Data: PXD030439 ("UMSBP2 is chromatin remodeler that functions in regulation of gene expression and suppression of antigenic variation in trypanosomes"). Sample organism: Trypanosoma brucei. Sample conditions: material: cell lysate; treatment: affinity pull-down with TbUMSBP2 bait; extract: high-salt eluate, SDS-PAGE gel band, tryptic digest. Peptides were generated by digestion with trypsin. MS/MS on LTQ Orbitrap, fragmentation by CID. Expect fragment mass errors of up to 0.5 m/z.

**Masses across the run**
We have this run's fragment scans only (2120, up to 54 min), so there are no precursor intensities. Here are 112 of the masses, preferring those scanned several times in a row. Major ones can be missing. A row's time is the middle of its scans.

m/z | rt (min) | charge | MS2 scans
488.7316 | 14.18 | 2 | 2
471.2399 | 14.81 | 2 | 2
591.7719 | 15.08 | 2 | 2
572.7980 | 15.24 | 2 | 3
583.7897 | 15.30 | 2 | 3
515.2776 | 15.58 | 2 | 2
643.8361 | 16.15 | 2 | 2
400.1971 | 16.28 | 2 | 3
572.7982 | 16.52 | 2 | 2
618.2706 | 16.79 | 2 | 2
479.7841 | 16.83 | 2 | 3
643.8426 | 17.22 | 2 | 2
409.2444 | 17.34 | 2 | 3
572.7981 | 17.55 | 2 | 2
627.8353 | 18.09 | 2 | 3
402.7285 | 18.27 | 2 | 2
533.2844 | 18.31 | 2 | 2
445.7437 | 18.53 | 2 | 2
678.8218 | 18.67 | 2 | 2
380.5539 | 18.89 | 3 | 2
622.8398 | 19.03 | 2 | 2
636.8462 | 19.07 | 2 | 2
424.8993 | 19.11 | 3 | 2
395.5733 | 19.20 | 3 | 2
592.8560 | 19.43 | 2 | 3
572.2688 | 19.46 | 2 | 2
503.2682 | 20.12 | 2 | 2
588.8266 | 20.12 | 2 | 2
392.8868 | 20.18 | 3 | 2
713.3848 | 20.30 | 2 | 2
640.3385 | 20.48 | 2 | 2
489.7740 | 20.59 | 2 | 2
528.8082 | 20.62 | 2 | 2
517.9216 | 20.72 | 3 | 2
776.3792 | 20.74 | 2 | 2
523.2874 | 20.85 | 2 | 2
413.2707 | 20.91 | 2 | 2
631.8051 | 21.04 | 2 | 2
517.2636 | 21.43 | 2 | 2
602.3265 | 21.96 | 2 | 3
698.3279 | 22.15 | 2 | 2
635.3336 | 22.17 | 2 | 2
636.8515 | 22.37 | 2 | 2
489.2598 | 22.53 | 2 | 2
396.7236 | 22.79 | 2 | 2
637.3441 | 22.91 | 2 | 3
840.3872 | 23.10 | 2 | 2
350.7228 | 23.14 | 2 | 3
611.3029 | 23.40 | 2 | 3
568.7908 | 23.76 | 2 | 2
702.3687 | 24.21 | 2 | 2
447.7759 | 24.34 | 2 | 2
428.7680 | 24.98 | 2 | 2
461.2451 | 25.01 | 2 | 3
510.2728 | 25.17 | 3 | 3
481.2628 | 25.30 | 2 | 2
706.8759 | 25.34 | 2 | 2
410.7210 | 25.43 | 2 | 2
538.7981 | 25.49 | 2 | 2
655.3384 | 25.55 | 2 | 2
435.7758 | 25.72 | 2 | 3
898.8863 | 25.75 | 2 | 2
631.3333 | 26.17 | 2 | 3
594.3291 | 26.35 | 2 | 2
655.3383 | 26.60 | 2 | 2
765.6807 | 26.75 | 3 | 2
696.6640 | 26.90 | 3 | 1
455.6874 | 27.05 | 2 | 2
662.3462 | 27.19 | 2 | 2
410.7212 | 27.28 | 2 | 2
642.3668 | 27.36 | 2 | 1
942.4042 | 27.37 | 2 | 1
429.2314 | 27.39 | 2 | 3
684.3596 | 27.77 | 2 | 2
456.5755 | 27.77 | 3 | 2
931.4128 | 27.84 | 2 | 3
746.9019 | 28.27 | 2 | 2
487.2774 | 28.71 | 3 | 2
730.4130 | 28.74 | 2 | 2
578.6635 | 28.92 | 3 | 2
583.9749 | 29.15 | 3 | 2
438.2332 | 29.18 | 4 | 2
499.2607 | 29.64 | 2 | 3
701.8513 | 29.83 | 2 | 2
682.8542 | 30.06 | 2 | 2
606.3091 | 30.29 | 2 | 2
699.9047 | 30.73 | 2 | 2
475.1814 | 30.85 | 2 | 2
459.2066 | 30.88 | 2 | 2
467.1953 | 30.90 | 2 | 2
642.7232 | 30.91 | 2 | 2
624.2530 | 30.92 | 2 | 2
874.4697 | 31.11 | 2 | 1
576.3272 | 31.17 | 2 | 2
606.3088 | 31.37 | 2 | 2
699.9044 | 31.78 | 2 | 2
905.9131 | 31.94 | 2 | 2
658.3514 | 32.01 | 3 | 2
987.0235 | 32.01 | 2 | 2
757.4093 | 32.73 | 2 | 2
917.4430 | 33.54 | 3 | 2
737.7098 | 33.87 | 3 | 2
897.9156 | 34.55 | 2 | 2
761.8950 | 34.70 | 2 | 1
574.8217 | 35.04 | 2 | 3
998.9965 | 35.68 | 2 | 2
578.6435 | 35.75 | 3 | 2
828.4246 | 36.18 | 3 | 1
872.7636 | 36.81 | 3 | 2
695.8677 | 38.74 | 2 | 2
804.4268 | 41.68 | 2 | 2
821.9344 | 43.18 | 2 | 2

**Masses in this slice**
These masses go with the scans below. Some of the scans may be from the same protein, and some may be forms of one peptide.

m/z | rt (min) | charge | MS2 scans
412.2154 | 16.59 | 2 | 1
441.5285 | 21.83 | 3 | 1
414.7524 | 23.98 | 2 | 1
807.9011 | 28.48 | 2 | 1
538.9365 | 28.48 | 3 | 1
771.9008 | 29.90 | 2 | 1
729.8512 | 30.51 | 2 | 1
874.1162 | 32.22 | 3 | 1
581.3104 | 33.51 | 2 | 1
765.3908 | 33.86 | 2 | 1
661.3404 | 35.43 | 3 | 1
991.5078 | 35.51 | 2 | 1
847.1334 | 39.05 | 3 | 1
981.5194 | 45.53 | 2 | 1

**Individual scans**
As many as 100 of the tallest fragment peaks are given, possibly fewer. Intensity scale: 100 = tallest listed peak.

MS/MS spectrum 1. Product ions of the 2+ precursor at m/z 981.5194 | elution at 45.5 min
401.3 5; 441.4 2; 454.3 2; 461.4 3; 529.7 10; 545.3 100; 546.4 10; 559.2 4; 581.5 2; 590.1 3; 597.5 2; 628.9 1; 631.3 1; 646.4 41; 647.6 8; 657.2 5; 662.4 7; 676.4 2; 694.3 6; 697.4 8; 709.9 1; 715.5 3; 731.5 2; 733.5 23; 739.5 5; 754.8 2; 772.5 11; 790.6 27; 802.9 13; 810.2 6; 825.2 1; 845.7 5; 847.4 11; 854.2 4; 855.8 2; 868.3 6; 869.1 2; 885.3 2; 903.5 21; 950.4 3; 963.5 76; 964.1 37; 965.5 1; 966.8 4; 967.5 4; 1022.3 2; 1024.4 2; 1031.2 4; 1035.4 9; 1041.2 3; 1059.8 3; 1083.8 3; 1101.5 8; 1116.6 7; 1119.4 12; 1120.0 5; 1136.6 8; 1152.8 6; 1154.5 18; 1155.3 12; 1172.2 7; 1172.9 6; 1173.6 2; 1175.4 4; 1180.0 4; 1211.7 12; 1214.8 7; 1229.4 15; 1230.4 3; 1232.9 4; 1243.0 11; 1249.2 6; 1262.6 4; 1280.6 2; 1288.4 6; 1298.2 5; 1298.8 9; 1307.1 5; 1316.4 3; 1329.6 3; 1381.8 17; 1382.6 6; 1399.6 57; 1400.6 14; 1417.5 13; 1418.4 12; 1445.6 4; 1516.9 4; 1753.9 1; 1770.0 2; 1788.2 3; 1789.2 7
Top hit: TTILDSVLDTIGSTPC(cam)IR
Est. probability: 0.99
Competing matches: -
Protein: Cystathionine beta-synthase, putative (Tb11.02.5400, Q384R5)
Fragment matches:
401.3	a4
545.3	y4
546.4	y4 M+1
631.3	b6
646.4	y5
733.5	y6
772.5	y7-H2O
790.6	y7
903.5	y8
1101.5	y10-H2O
1119.4	y10
1154.5	b11-H2O
1211.7	b12-H2O
1298.8	b13-H2O
1399.6	b14-H2O
1400.6	b14-H2O M+1
1770.0	b17-H2O

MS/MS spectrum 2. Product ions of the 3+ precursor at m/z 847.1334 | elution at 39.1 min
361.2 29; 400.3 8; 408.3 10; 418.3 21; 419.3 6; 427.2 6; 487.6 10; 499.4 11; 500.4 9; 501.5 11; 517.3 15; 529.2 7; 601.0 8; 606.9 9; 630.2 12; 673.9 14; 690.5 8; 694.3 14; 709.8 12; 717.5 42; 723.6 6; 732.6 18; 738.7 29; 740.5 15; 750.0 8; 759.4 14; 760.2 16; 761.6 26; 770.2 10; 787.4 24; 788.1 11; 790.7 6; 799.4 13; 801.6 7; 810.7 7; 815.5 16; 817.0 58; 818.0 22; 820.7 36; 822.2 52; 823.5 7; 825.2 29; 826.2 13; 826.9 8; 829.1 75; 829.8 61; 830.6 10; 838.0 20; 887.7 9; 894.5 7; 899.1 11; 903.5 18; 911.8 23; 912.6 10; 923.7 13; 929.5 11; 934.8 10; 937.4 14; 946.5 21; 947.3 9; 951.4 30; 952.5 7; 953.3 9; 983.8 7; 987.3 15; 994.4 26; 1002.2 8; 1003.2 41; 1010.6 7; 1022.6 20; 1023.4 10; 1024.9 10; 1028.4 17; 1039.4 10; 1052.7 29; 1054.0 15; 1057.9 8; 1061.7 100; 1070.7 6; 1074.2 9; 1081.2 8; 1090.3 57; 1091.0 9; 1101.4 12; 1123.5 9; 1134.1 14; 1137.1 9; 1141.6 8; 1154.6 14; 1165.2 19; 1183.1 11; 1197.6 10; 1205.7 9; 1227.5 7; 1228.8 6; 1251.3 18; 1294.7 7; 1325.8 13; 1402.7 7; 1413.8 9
Top hit: LPPNSTLVEATSGNTGIGLSLVGSVR
Est. probability: 0.99
Competing matches: -
Protein: Cystathionine beta-synthase, putative (Tb11.02.5400, Q384R5)
Fragment matches:
361.2	y3
400.3	y4-H2O
418.3	y4
419.3	y4 M+1
517.3	y5
630.2	y6
717.5	y7
723.6	b7
759.4	y16++
822.2	b8
826.9	b17++
887.7	y9
951.4	b9
952.5	b9 M+1
1003.2	b21-H2O++
1022.6	b10
1023.4	b10 M+1
1061.7	b22++
1081.2	b23-H2O++
1090.3	b23++
1123.5	b11
1141.6	y12-NH3
1165.2	y24++
1183.1	b25++

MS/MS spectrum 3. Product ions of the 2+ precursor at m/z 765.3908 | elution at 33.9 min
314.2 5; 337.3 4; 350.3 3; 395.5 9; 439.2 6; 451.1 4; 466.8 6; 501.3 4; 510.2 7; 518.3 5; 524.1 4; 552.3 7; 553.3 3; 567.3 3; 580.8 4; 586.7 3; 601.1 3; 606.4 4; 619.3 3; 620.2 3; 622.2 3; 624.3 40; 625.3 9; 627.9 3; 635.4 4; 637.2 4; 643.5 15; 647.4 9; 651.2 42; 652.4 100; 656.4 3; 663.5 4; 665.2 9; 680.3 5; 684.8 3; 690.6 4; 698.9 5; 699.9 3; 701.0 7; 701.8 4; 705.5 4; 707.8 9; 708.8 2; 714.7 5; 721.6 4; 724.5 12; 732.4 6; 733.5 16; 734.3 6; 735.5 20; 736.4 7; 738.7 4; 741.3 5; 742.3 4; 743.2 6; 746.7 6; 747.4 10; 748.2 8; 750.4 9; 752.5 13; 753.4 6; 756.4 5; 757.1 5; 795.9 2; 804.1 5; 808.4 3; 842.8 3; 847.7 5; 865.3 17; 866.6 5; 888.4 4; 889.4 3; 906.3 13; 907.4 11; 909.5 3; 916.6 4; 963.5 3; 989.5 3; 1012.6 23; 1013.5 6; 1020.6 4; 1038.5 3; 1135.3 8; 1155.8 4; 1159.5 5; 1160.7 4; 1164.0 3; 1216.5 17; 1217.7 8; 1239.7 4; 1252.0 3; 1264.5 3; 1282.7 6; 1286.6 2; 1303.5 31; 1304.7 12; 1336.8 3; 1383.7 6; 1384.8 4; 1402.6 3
Top hit: unassigned

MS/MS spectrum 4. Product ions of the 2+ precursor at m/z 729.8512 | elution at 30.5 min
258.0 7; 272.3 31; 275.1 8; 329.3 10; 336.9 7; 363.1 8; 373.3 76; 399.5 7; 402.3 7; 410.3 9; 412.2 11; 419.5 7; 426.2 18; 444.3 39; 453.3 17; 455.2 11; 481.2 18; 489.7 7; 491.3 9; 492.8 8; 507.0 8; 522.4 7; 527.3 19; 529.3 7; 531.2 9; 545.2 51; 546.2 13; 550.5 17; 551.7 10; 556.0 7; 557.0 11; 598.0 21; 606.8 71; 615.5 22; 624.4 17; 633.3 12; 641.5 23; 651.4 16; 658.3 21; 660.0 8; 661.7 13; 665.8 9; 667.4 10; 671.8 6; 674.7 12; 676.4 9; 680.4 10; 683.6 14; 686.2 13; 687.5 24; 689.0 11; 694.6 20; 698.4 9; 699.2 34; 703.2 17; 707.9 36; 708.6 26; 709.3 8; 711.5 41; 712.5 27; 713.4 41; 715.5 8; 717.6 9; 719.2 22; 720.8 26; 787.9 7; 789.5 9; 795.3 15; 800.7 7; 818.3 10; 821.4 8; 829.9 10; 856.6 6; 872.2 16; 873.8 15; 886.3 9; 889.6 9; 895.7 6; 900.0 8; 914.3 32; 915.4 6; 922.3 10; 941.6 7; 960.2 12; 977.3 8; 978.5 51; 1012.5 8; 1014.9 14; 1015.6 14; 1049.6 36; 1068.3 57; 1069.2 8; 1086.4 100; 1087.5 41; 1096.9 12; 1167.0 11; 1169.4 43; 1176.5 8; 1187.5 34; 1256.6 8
Top hit: VFYAC(cam)C(cam)LTATPR
Est. probability: 0.99
Competing matches: -
Protein: Elongation factor 2 (Tb10.70.2650, Q38BE4)
Fragment matches:
272.3	y2
373.3	y3
410.3	b3
426.2	y4-H2O
444.3	y4
453.3	a4
481.2	b4
489.7	y8++
527.3	y5-H2O
545.2	y5
546.2	y5 M+1
606.8	y10++
658.3	y6
680.4	y11++
720.8	p-H2O++
818.3	y7
914.3	b7
915.4	b7 M+1
978.5	y8
1015.6	b8
1049.6	y9
1086.4	b9
1087.5	b9 M+1
1169.4	b10-H2O
1187.5	b10
1256.6	a11

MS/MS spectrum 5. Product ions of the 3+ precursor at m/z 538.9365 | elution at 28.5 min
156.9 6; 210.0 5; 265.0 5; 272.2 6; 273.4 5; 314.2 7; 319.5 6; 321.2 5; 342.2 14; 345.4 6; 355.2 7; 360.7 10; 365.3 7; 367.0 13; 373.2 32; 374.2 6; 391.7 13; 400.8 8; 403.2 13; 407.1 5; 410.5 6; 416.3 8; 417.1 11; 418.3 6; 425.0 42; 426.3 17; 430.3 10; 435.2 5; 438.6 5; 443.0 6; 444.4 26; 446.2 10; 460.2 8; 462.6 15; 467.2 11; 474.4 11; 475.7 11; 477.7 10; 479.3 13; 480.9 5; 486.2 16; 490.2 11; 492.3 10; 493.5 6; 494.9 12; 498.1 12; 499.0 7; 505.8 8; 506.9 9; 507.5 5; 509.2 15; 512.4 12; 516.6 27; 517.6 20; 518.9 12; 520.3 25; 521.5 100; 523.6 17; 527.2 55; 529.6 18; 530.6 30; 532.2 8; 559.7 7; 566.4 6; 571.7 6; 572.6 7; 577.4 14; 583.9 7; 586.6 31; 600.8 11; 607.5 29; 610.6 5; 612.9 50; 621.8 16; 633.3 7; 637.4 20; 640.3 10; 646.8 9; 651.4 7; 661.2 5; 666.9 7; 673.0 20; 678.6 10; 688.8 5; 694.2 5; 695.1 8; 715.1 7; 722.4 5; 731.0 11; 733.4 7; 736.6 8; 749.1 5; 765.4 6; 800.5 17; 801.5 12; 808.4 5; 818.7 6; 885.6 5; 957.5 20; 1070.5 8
Against scan 4, this peptide measures about 156.10 Da heavier. The peaks in common include that scan's y2, y3 and y4. Shifted by that mass: scan 4's b3 to 566.4 (b4 here), b4 to 637.4 (b5 here), b7 to 1070.5 (b8 here).
Top hit: RVFYAC(cam)C(cam)LTATPR
Est. probability: 0.99
Competing matches: -
Protein: Elongation factor 2 (Tb10.70.2650, Q38BE4)
Fragment matches:
272.2	y2
355.2	y3-H2O
373.2	y3
374.2	y3 M+1
403.2	b3
426.3	y4-H2O
444.4	y4
479.3	b7++
490.2	y8++
566.4	b4
577.4	b9-H2O++
586.6	b9++
612.9	b10-H2O++
621.8	b10++
637.4	b5
957.5	b7
1070.5	b8

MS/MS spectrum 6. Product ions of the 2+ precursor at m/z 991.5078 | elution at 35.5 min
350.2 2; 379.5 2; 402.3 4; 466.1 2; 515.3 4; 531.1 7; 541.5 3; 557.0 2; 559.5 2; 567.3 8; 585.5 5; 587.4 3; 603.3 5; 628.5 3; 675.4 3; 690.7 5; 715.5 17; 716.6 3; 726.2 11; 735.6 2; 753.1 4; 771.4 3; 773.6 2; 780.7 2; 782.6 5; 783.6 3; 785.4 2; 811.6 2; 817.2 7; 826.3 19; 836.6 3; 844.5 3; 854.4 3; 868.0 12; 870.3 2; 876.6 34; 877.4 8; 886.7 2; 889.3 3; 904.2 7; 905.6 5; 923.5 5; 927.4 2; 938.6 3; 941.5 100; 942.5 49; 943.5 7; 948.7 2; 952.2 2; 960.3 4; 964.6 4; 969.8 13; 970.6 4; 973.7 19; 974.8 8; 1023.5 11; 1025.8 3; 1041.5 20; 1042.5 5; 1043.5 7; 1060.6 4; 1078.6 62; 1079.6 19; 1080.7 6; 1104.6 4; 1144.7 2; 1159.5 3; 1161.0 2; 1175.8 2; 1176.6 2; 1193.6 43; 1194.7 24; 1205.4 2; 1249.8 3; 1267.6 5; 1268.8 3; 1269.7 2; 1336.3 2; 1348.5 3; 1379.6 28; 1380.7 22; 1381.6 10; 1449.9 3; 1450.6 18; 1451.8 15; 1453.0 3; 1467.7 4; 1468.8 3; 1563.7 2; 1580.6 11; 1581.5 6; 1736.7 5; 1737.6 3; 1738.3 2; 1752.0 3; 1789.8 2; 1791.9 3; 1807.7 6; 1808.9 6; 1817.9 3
Top hit: TETSLAWDHPESLIGVAR
Est. probability: 0.99
Competing matches: -
Protein: Cystathionine beta-synthase, putative (Tb11.02.5400, Q384R5)
Fragment matches:
402.3	y4
515.3	y5
603.3	b6
628.5	y6
715.5	y7
716.6	y7 M+1
726.2	y13++
771.4	b7-H2O
826.3	y15++
844.5	y8
876.6	y16++
923.5	y9-H2O
941.5	y9
942.5	y9 M+1
1023.5	b9-H2O
1041.5	b9
1042.5	b9 M+1
1060.6	y10-H2O
1078.6	y10
1079.6	y10 M+1
1193.6	y11
1194.7	y11 M+1
1267.6	b11
1268.8	b11 M+1
1379.6	y12
1380.7	y12 M+1
1450.6	y13 or b13-NH3
1467.7	b13
1468.8	b13 M+1
1580.6	b14
1581.5	b14 M+1
1736.7	b16
1737.6	b16 M+1
1789.8	b17-H2O

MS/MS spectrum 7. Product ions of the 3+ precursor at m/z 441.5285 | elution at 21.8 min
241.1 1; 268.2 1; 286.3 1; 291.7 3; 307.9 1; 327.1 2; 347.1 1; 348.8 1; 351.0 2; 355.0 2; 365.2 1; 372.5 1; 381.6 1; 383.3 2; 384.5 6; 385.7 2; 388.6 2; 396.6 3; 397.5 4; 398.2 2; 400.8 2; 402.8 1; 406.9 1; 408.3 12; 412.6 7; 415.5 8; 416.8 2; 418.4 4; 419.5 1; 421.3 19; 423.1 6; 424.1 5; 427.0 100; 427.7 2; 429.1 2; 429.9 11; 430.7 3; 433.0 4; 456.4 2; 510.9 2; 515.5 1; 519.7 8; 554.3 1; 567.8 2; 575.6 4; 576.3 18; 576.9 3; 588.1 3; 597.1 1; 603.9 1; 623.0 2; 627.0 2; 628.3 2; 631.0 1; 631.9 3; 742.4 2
Top hit: no peptide assigned

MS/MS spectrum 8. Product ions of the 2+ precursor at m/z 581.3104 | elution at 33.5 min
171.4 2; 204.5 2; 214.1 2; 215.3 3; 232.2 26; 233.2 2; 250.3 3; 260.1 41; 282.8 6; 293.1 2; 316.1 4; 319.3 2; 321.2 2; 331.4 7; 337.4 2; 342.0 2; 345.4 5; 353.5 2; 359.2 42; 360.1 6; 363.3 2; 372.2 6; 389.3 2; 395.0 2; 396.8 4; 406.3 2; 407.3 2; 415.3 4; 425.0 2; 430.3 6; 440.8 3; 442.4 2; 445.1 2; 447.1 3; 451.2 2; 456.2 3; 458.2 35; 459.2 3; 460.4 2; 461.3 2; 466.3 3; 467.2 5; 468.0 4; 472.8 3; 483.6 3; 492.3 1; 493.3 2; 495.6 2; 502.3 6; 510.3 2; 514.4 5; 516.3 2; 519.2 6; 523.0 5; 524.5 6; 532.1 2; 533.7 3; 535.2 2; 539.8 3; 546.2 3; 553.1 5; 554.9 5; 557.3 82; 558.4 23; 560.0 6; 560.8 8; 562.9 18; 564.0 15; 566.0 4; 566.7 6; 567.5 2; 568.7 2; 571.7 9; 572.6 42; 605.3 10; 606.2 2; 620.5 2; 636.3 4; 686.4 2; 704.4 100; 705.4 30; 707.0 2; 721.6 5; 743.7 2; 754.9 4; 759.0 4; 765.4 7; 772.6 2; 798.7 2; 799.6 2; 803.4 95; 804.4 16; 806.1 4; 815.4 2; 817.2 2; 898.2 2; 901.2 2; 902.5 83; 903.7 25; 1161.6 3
Top hit: C(cam)VVVFPDGIR
Est. probability: 0.99
Competing matches: -
Protein: Cystathionine beta-synthase, putative (Tb11.02.5400, Q384R5)
Fragment matches:
232.2	a2
260.1	b2
359.2	b3
360.1	b3 M+1
430.3	a4
458.2	b4
459.2	b4 M+1
557.3	y5
558.4	y5 M+1
572.6	p-H2O++
605.3	b5
606.2	b5 M+1
704.4	y6
705.4	y6 M+1
803.4	y7
804.4	y7 M+1
902.5	y8
903.7	y8 M+1

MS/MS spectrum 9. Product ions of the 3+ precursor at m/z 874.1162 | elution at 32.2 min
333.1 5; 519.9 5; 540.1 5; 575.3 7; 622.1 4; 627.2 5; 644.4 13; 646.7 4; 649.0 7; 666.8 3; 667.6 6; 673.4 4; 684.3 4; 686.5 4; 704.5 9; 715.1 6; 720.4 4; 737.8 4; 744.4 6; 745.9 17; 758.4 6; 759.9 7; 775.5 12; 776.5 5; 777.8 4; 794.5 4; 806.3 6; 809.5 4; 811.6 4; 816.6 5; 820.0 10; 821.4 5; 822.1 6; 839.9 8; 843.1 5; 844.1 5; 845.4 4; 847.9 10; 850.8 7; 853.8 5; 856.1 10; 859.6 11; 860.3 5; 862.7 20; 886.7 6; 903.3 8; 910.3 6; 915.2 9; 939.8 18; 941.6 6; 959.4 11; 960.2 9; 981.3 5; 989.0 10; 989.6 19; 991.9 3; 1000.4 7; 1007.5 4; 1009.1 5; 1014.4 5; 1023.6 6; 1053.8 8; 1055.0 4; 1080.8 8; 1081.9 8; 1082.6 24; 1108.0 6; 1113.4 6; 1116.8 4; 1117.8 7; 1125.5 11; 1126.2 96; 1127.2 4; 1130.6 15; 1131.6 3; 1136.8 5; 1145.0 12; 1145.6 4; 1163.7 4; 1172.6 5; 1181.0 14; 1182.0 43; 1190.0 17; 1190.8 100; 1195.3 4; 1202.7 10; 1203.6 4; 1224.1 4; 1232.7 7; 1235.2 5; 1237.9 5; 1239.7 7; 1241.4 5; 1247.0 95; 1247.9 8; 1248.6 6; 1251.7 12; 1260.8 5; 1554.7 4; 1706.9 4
Top hit: KLESGEVTRPTYENLQAELEGTR
Est. probability: 0.99
Competing matches: -
Protein: Cystathionine beta-synthase, putative (Tb11.02.5400, Q384R5)
Fragment matches:
333.1	y3
575.3	y5
644.4	b6
686.5	y6-H2O
704.5	y6
745.9	b13++
758.4	y7-NH3
775.5	y7
776.5	y7 M+1
859.6	b15++
903.3	y8
939.8	y16++
959.4	b17++
989.0	y17++
1023.6	b18++
1053.8	y18++
1125.5	y20++
1130.6	y10
1131.6	y10 M+1
1145.0	b20++
1181.0	y21-H2O++
1190.0	y21++
1247.0	y22++

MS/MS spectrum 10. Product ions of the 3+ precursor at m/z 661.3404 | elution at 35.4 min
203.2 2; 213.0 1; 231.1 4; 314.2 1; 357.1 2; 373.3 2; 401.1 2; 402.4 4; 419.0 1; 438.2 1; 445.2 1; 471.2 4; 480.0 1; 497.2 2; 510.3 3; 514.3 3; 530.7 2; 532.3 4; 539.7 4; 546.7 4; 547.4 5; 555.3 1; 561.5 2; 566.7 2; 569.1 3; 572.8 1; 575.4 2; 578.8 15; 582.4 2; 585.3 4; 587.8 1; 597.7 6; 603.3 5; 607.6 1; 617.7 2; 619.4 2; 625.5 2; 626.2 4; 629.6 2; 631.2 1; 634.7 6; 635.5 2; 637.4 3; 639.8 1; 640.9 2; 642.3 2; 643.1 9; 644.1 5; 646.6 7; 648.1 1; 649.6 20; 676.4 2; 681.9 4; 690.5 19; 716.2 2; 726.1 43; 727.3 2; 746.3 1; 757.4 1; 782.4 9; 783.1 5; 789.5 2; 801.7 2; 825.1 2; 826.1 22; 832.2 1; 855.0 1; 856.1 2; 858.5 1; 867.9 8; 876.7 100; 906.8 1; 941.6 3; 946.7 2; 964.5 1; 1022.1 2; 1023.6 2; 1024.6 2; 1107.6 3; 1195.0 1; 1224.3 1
The same neutral mass as scan 6, at another charge and at about the same time. Shared peaks include scan 6's b6, y4, y9, y13++, y15++ and y16++.
Top hit: TETSLAWDHPESLIGVAR
Est. probability: 0.99
Competing matches: -
Protein: Cystathionine beta-synthase, putative (Tb11.02.5400, Q384R5)
Fragment matches:
203.2	a2
231.1	b2
401.1	b4-H2O
402.4	y4
471.2	y9++
514.3	b5-H2O
532.3	b5
539.7	y10++
575.4	a6
578.8	y16-H2O+++
585.3	b6-H2O
603.3	b6
690.5	y12++
726.1	y13++
782.4	y14++
826.1	y15++
876.7	y16++
941.6	y9

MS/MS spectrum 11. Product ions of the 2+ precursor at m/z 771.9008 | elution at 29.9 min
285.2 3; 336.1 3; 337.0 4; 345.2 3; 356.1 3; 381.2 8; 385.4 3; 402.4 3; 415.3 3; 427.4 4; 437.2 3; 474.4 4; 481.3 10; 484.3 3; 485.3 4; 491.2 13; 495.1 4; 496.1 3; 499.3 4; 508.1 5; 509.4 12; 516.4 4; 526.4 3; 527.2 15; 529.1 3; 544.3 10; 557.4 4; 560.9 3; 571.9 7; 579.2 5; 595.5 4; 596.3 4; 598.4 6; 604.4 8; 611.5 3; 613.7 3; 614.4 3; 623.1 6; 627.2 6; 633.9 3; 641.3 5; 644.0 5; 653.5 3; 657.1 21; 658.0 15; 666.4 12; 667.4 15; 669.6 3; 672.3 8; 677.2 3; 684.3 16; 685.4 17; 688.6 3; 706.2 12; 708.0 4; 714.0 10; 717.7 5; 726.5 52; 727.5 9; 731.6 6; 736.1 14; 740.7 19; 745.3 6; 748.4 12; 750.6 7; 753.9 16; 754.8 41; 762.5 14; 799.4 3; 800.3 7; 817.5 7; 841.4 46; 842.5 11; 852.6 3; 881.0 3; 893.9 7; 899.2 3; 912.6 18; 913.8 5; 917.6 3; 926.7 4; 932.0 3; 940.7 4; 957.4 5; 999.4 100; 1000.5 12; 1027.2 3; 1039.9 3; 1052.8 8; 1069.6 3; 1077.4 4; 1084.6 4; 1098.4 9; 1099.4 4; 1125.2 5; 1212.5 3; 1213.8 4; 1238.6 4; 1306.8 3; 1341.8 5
Top hit: STAANVSADPLNNLR
Est. probability: 0.99
Competing matches: -
Protein: Ribosome production factor 2 homolog (Tb07.8P12.350, Q57U27)
Fragment matches:
402.4	y3
491.2	y9-H2O++
499.3	y4-NH3
527.2	b6-NH3
544.3	b6
684.3	b8-H2O
685.4	b8-NH3
726.5	y6
727.5	y6 M+1
799.4	b9-H2O
800.3	b9-NH3
841.4	y7
842.5	y7 M+1
912.6	y8
999.4	y9
1000.5	y9 M+1
1098.4	y10
1099.4	y10 M+1
1212.5	y11
1238.6	b13-NH3

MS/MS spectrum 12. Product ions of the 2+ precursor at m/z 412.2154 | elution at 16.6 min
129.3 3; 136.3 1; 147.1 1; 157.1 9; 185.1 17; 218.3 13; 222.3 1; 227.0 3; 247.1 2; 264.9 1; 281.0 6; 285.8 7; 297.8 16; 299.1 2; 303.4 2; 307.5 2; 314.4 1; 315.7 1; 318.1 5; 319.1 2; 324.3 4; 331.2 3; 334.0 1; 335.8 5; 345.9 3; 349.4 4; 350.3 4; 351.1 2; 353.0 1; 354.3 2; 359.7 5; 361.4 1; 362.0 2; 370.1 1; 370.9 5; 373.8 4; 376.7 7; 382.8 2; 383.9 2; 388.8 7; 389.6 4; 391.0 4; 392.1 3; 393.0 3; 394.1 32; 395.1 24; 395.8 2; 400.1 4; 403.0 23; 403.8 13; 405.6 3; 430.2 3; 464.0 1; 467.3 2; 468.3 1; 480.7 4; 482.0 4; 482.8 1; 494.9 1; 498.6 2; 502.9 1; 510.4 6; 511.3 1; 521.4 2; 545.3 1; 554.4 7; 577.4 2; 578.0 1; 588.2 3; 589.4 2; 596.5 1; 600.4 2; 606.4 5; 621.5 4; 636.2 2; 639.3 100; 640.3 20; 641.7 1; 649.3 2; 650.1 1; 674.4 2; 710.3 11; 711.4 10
Top hit: LAEYEAK
Est. probability: 0.50
Competing matches: none of these - 0.50
Protein: Cystathionine beta-synthase, putative (Tb11.02.5400, Q384R5), if the peptide is right
Fragment matches:
157.1	a2
185.1	b2
218.3	y2
403.0	p-H2O++
606.4	b5
639.3	y5
640.3	y5 M+1
710.3	y6

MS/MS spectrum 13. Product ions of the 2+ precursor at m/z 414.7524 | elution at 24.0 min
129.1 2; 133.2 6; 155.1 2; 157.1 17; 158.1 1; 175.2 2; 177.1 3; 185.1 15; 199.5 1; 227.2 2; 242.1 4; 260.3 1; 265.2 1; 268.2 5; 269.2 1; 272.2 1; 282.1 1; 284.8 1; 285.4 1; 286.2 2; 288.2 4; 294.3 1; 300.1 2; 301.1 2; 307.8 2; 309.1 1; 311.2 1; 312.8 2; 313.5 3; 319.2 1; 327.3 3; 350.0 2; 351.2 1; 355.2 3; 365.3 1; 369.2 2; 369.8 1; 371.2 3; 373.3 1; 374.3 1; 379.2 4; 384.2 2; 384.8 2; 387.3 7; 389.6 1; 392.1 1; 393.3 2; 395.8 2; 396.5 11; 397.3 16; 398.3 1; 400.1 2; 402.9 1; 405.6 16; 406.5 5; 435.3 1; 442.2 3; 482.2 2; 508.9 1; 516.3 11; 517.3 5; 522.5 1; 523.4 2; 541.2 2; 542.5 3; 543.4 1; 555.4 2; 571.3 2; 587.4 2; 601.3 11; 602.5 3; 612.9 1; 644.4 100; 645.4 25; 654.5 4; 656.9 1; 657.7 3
Top hit: ALGAEVIR
Est. probability: 0.99
Competing matches: -
Protein: Cystathionine beta-synthase, putative (Tb11.02.5400, Q384R5)
Fragment matches:
157.1	a2 or y1-H2O
175.2	y1
185.1	b2
242.1	b3
288.2	y2
379.2	y7++
387.3	y3
405.6	p-H2O++
442.2	b5
516.3	y4
517.3	y4 M+1
587.4	y5
644.4	y6
645.4	y6 M+1
654.5	b7

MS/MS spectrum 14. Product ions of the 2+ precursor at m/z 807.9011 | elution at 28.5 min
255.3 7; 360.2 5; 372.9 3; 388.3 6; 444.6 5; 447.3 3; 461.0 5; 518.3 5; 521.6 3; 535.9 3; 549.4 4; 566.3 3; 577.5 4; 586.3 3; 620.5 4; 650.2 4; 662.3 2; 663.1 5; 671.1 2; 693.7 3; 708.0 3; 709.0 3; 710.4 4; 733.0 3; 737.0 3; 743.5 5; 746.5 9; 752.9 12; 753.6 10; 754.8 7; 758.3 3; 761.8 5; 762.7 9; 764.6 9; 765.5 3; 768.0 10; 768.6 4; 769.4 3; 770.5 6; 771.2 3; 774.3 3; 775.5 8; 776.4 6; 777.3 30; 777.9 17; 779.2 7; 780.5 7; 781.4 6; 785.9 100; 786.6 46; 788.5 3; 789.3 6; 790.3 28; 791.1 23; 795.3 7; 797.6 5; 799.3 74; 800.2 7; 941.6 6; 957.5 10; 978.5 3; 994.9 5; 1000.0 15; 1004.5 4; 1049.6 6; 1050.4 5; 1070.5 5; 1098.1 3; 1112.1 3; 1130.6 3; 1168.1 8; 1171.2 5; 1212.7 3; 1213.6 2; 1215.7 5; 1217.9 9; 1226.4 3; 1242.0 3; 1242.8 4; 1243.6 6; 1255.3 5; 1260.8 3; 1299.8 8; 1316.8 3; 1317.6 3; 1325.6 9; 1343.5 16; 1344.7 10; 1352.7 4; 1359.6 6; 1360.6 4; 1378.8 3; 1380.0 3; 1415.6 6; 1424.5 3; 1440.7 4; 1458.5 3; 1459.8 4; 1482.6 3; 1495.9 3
The same neutral mass as scan 5, in a different charge state and at about the same time. Recurring here: scan 5's b4, b7 and b8.
Top hit: RVFYAC(cam)C(cam)LTATPR
Est. probability: 0.99
Competing matches: -
Protein: Elongation factor 2 (Tb10.70.2650, Q38BE4)
Fragment matches:
549.4	b4-NH3
566.3	b4
797.6	b6
957.5	b7
978.5	y8
1049.6	y9
1050.4	y9 M+1
1070.5	b8
1242.8	b10
1325.6	b11-H2O
1343.5	b11
1359.6	y11
1360.6	y11 M+1

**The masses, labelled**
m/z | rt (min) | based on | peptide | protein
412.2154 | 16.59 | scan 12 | LAEYEAK (uncertain) | Cystathionine beta-synthase, putative (Q384R5), if the peptide is right
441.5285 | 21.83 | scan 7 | not assigned | -
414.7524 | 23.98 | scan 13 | ALGAEVIR | Cystathionine beta-synthase, putative (Q384R5)
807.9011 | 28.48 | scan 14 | RVFYAC(cam)C(cam)LTATPR | Elongation factor 2 (Q38BE4)
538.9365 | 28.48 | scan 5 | RVFYAC(cam)C(cam)LTATPR | Elongation factor 2 (Q38BE4)
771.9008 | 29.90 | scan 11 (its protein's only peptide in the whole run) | STAANVSADPLNNLR | Tb07.8P12.350 (rests on one peptide)
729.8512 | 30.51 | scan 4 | VFYAC(cam)C(cam)LTATPR | Elongation factor 2 (Q38BE4)
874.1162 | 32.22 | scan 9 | KLESGEVTRPTYENLQAELEGTR | Cystathionine beta-synthase, putative (Q384R5)
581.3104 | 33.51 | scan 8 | C(cam)VVVFPDGIR | Cystathionine beta-synthase, putative (Q384R5)
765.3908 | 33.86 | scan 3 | not assigned | -
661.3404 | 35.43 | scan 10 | TETSLAWDHPESLIGVAR | Cystathionine beta-synthase, putative (Q384R5)
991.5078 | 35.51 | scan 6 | TETSLAWDHPESLIGVAR | Cystathionine beta-synthase, putative (Q384R5)
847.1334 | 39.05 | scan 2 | LPPNSTLVEATSGNTGIGLSLVGSVR | Cystathionine beta-synthase, putative (Q384R5)
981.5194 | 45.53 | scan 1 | TTILDSVLDTIGSTPC(cam)IR | Cystathionine beta-synthase, putative (Q384R5)

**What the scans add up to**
- Scans 1, 2, 6, 8, 9, 10 and 13: 6 peptides of Cystathionine beta-synthase, putative (Tb11.02.5400, Q384R5). These scans cover residues 6-23, 68-93, 115-140, 300-309 and 325-347 of its 362 residues. Scan 12 may belong here too.
- Scans 4, 5 and 14: 2 peptides of Elongation factor 2 (Tb10.70.2650, Q38BE4). These scans cover residues 715-727 of its 846 residues.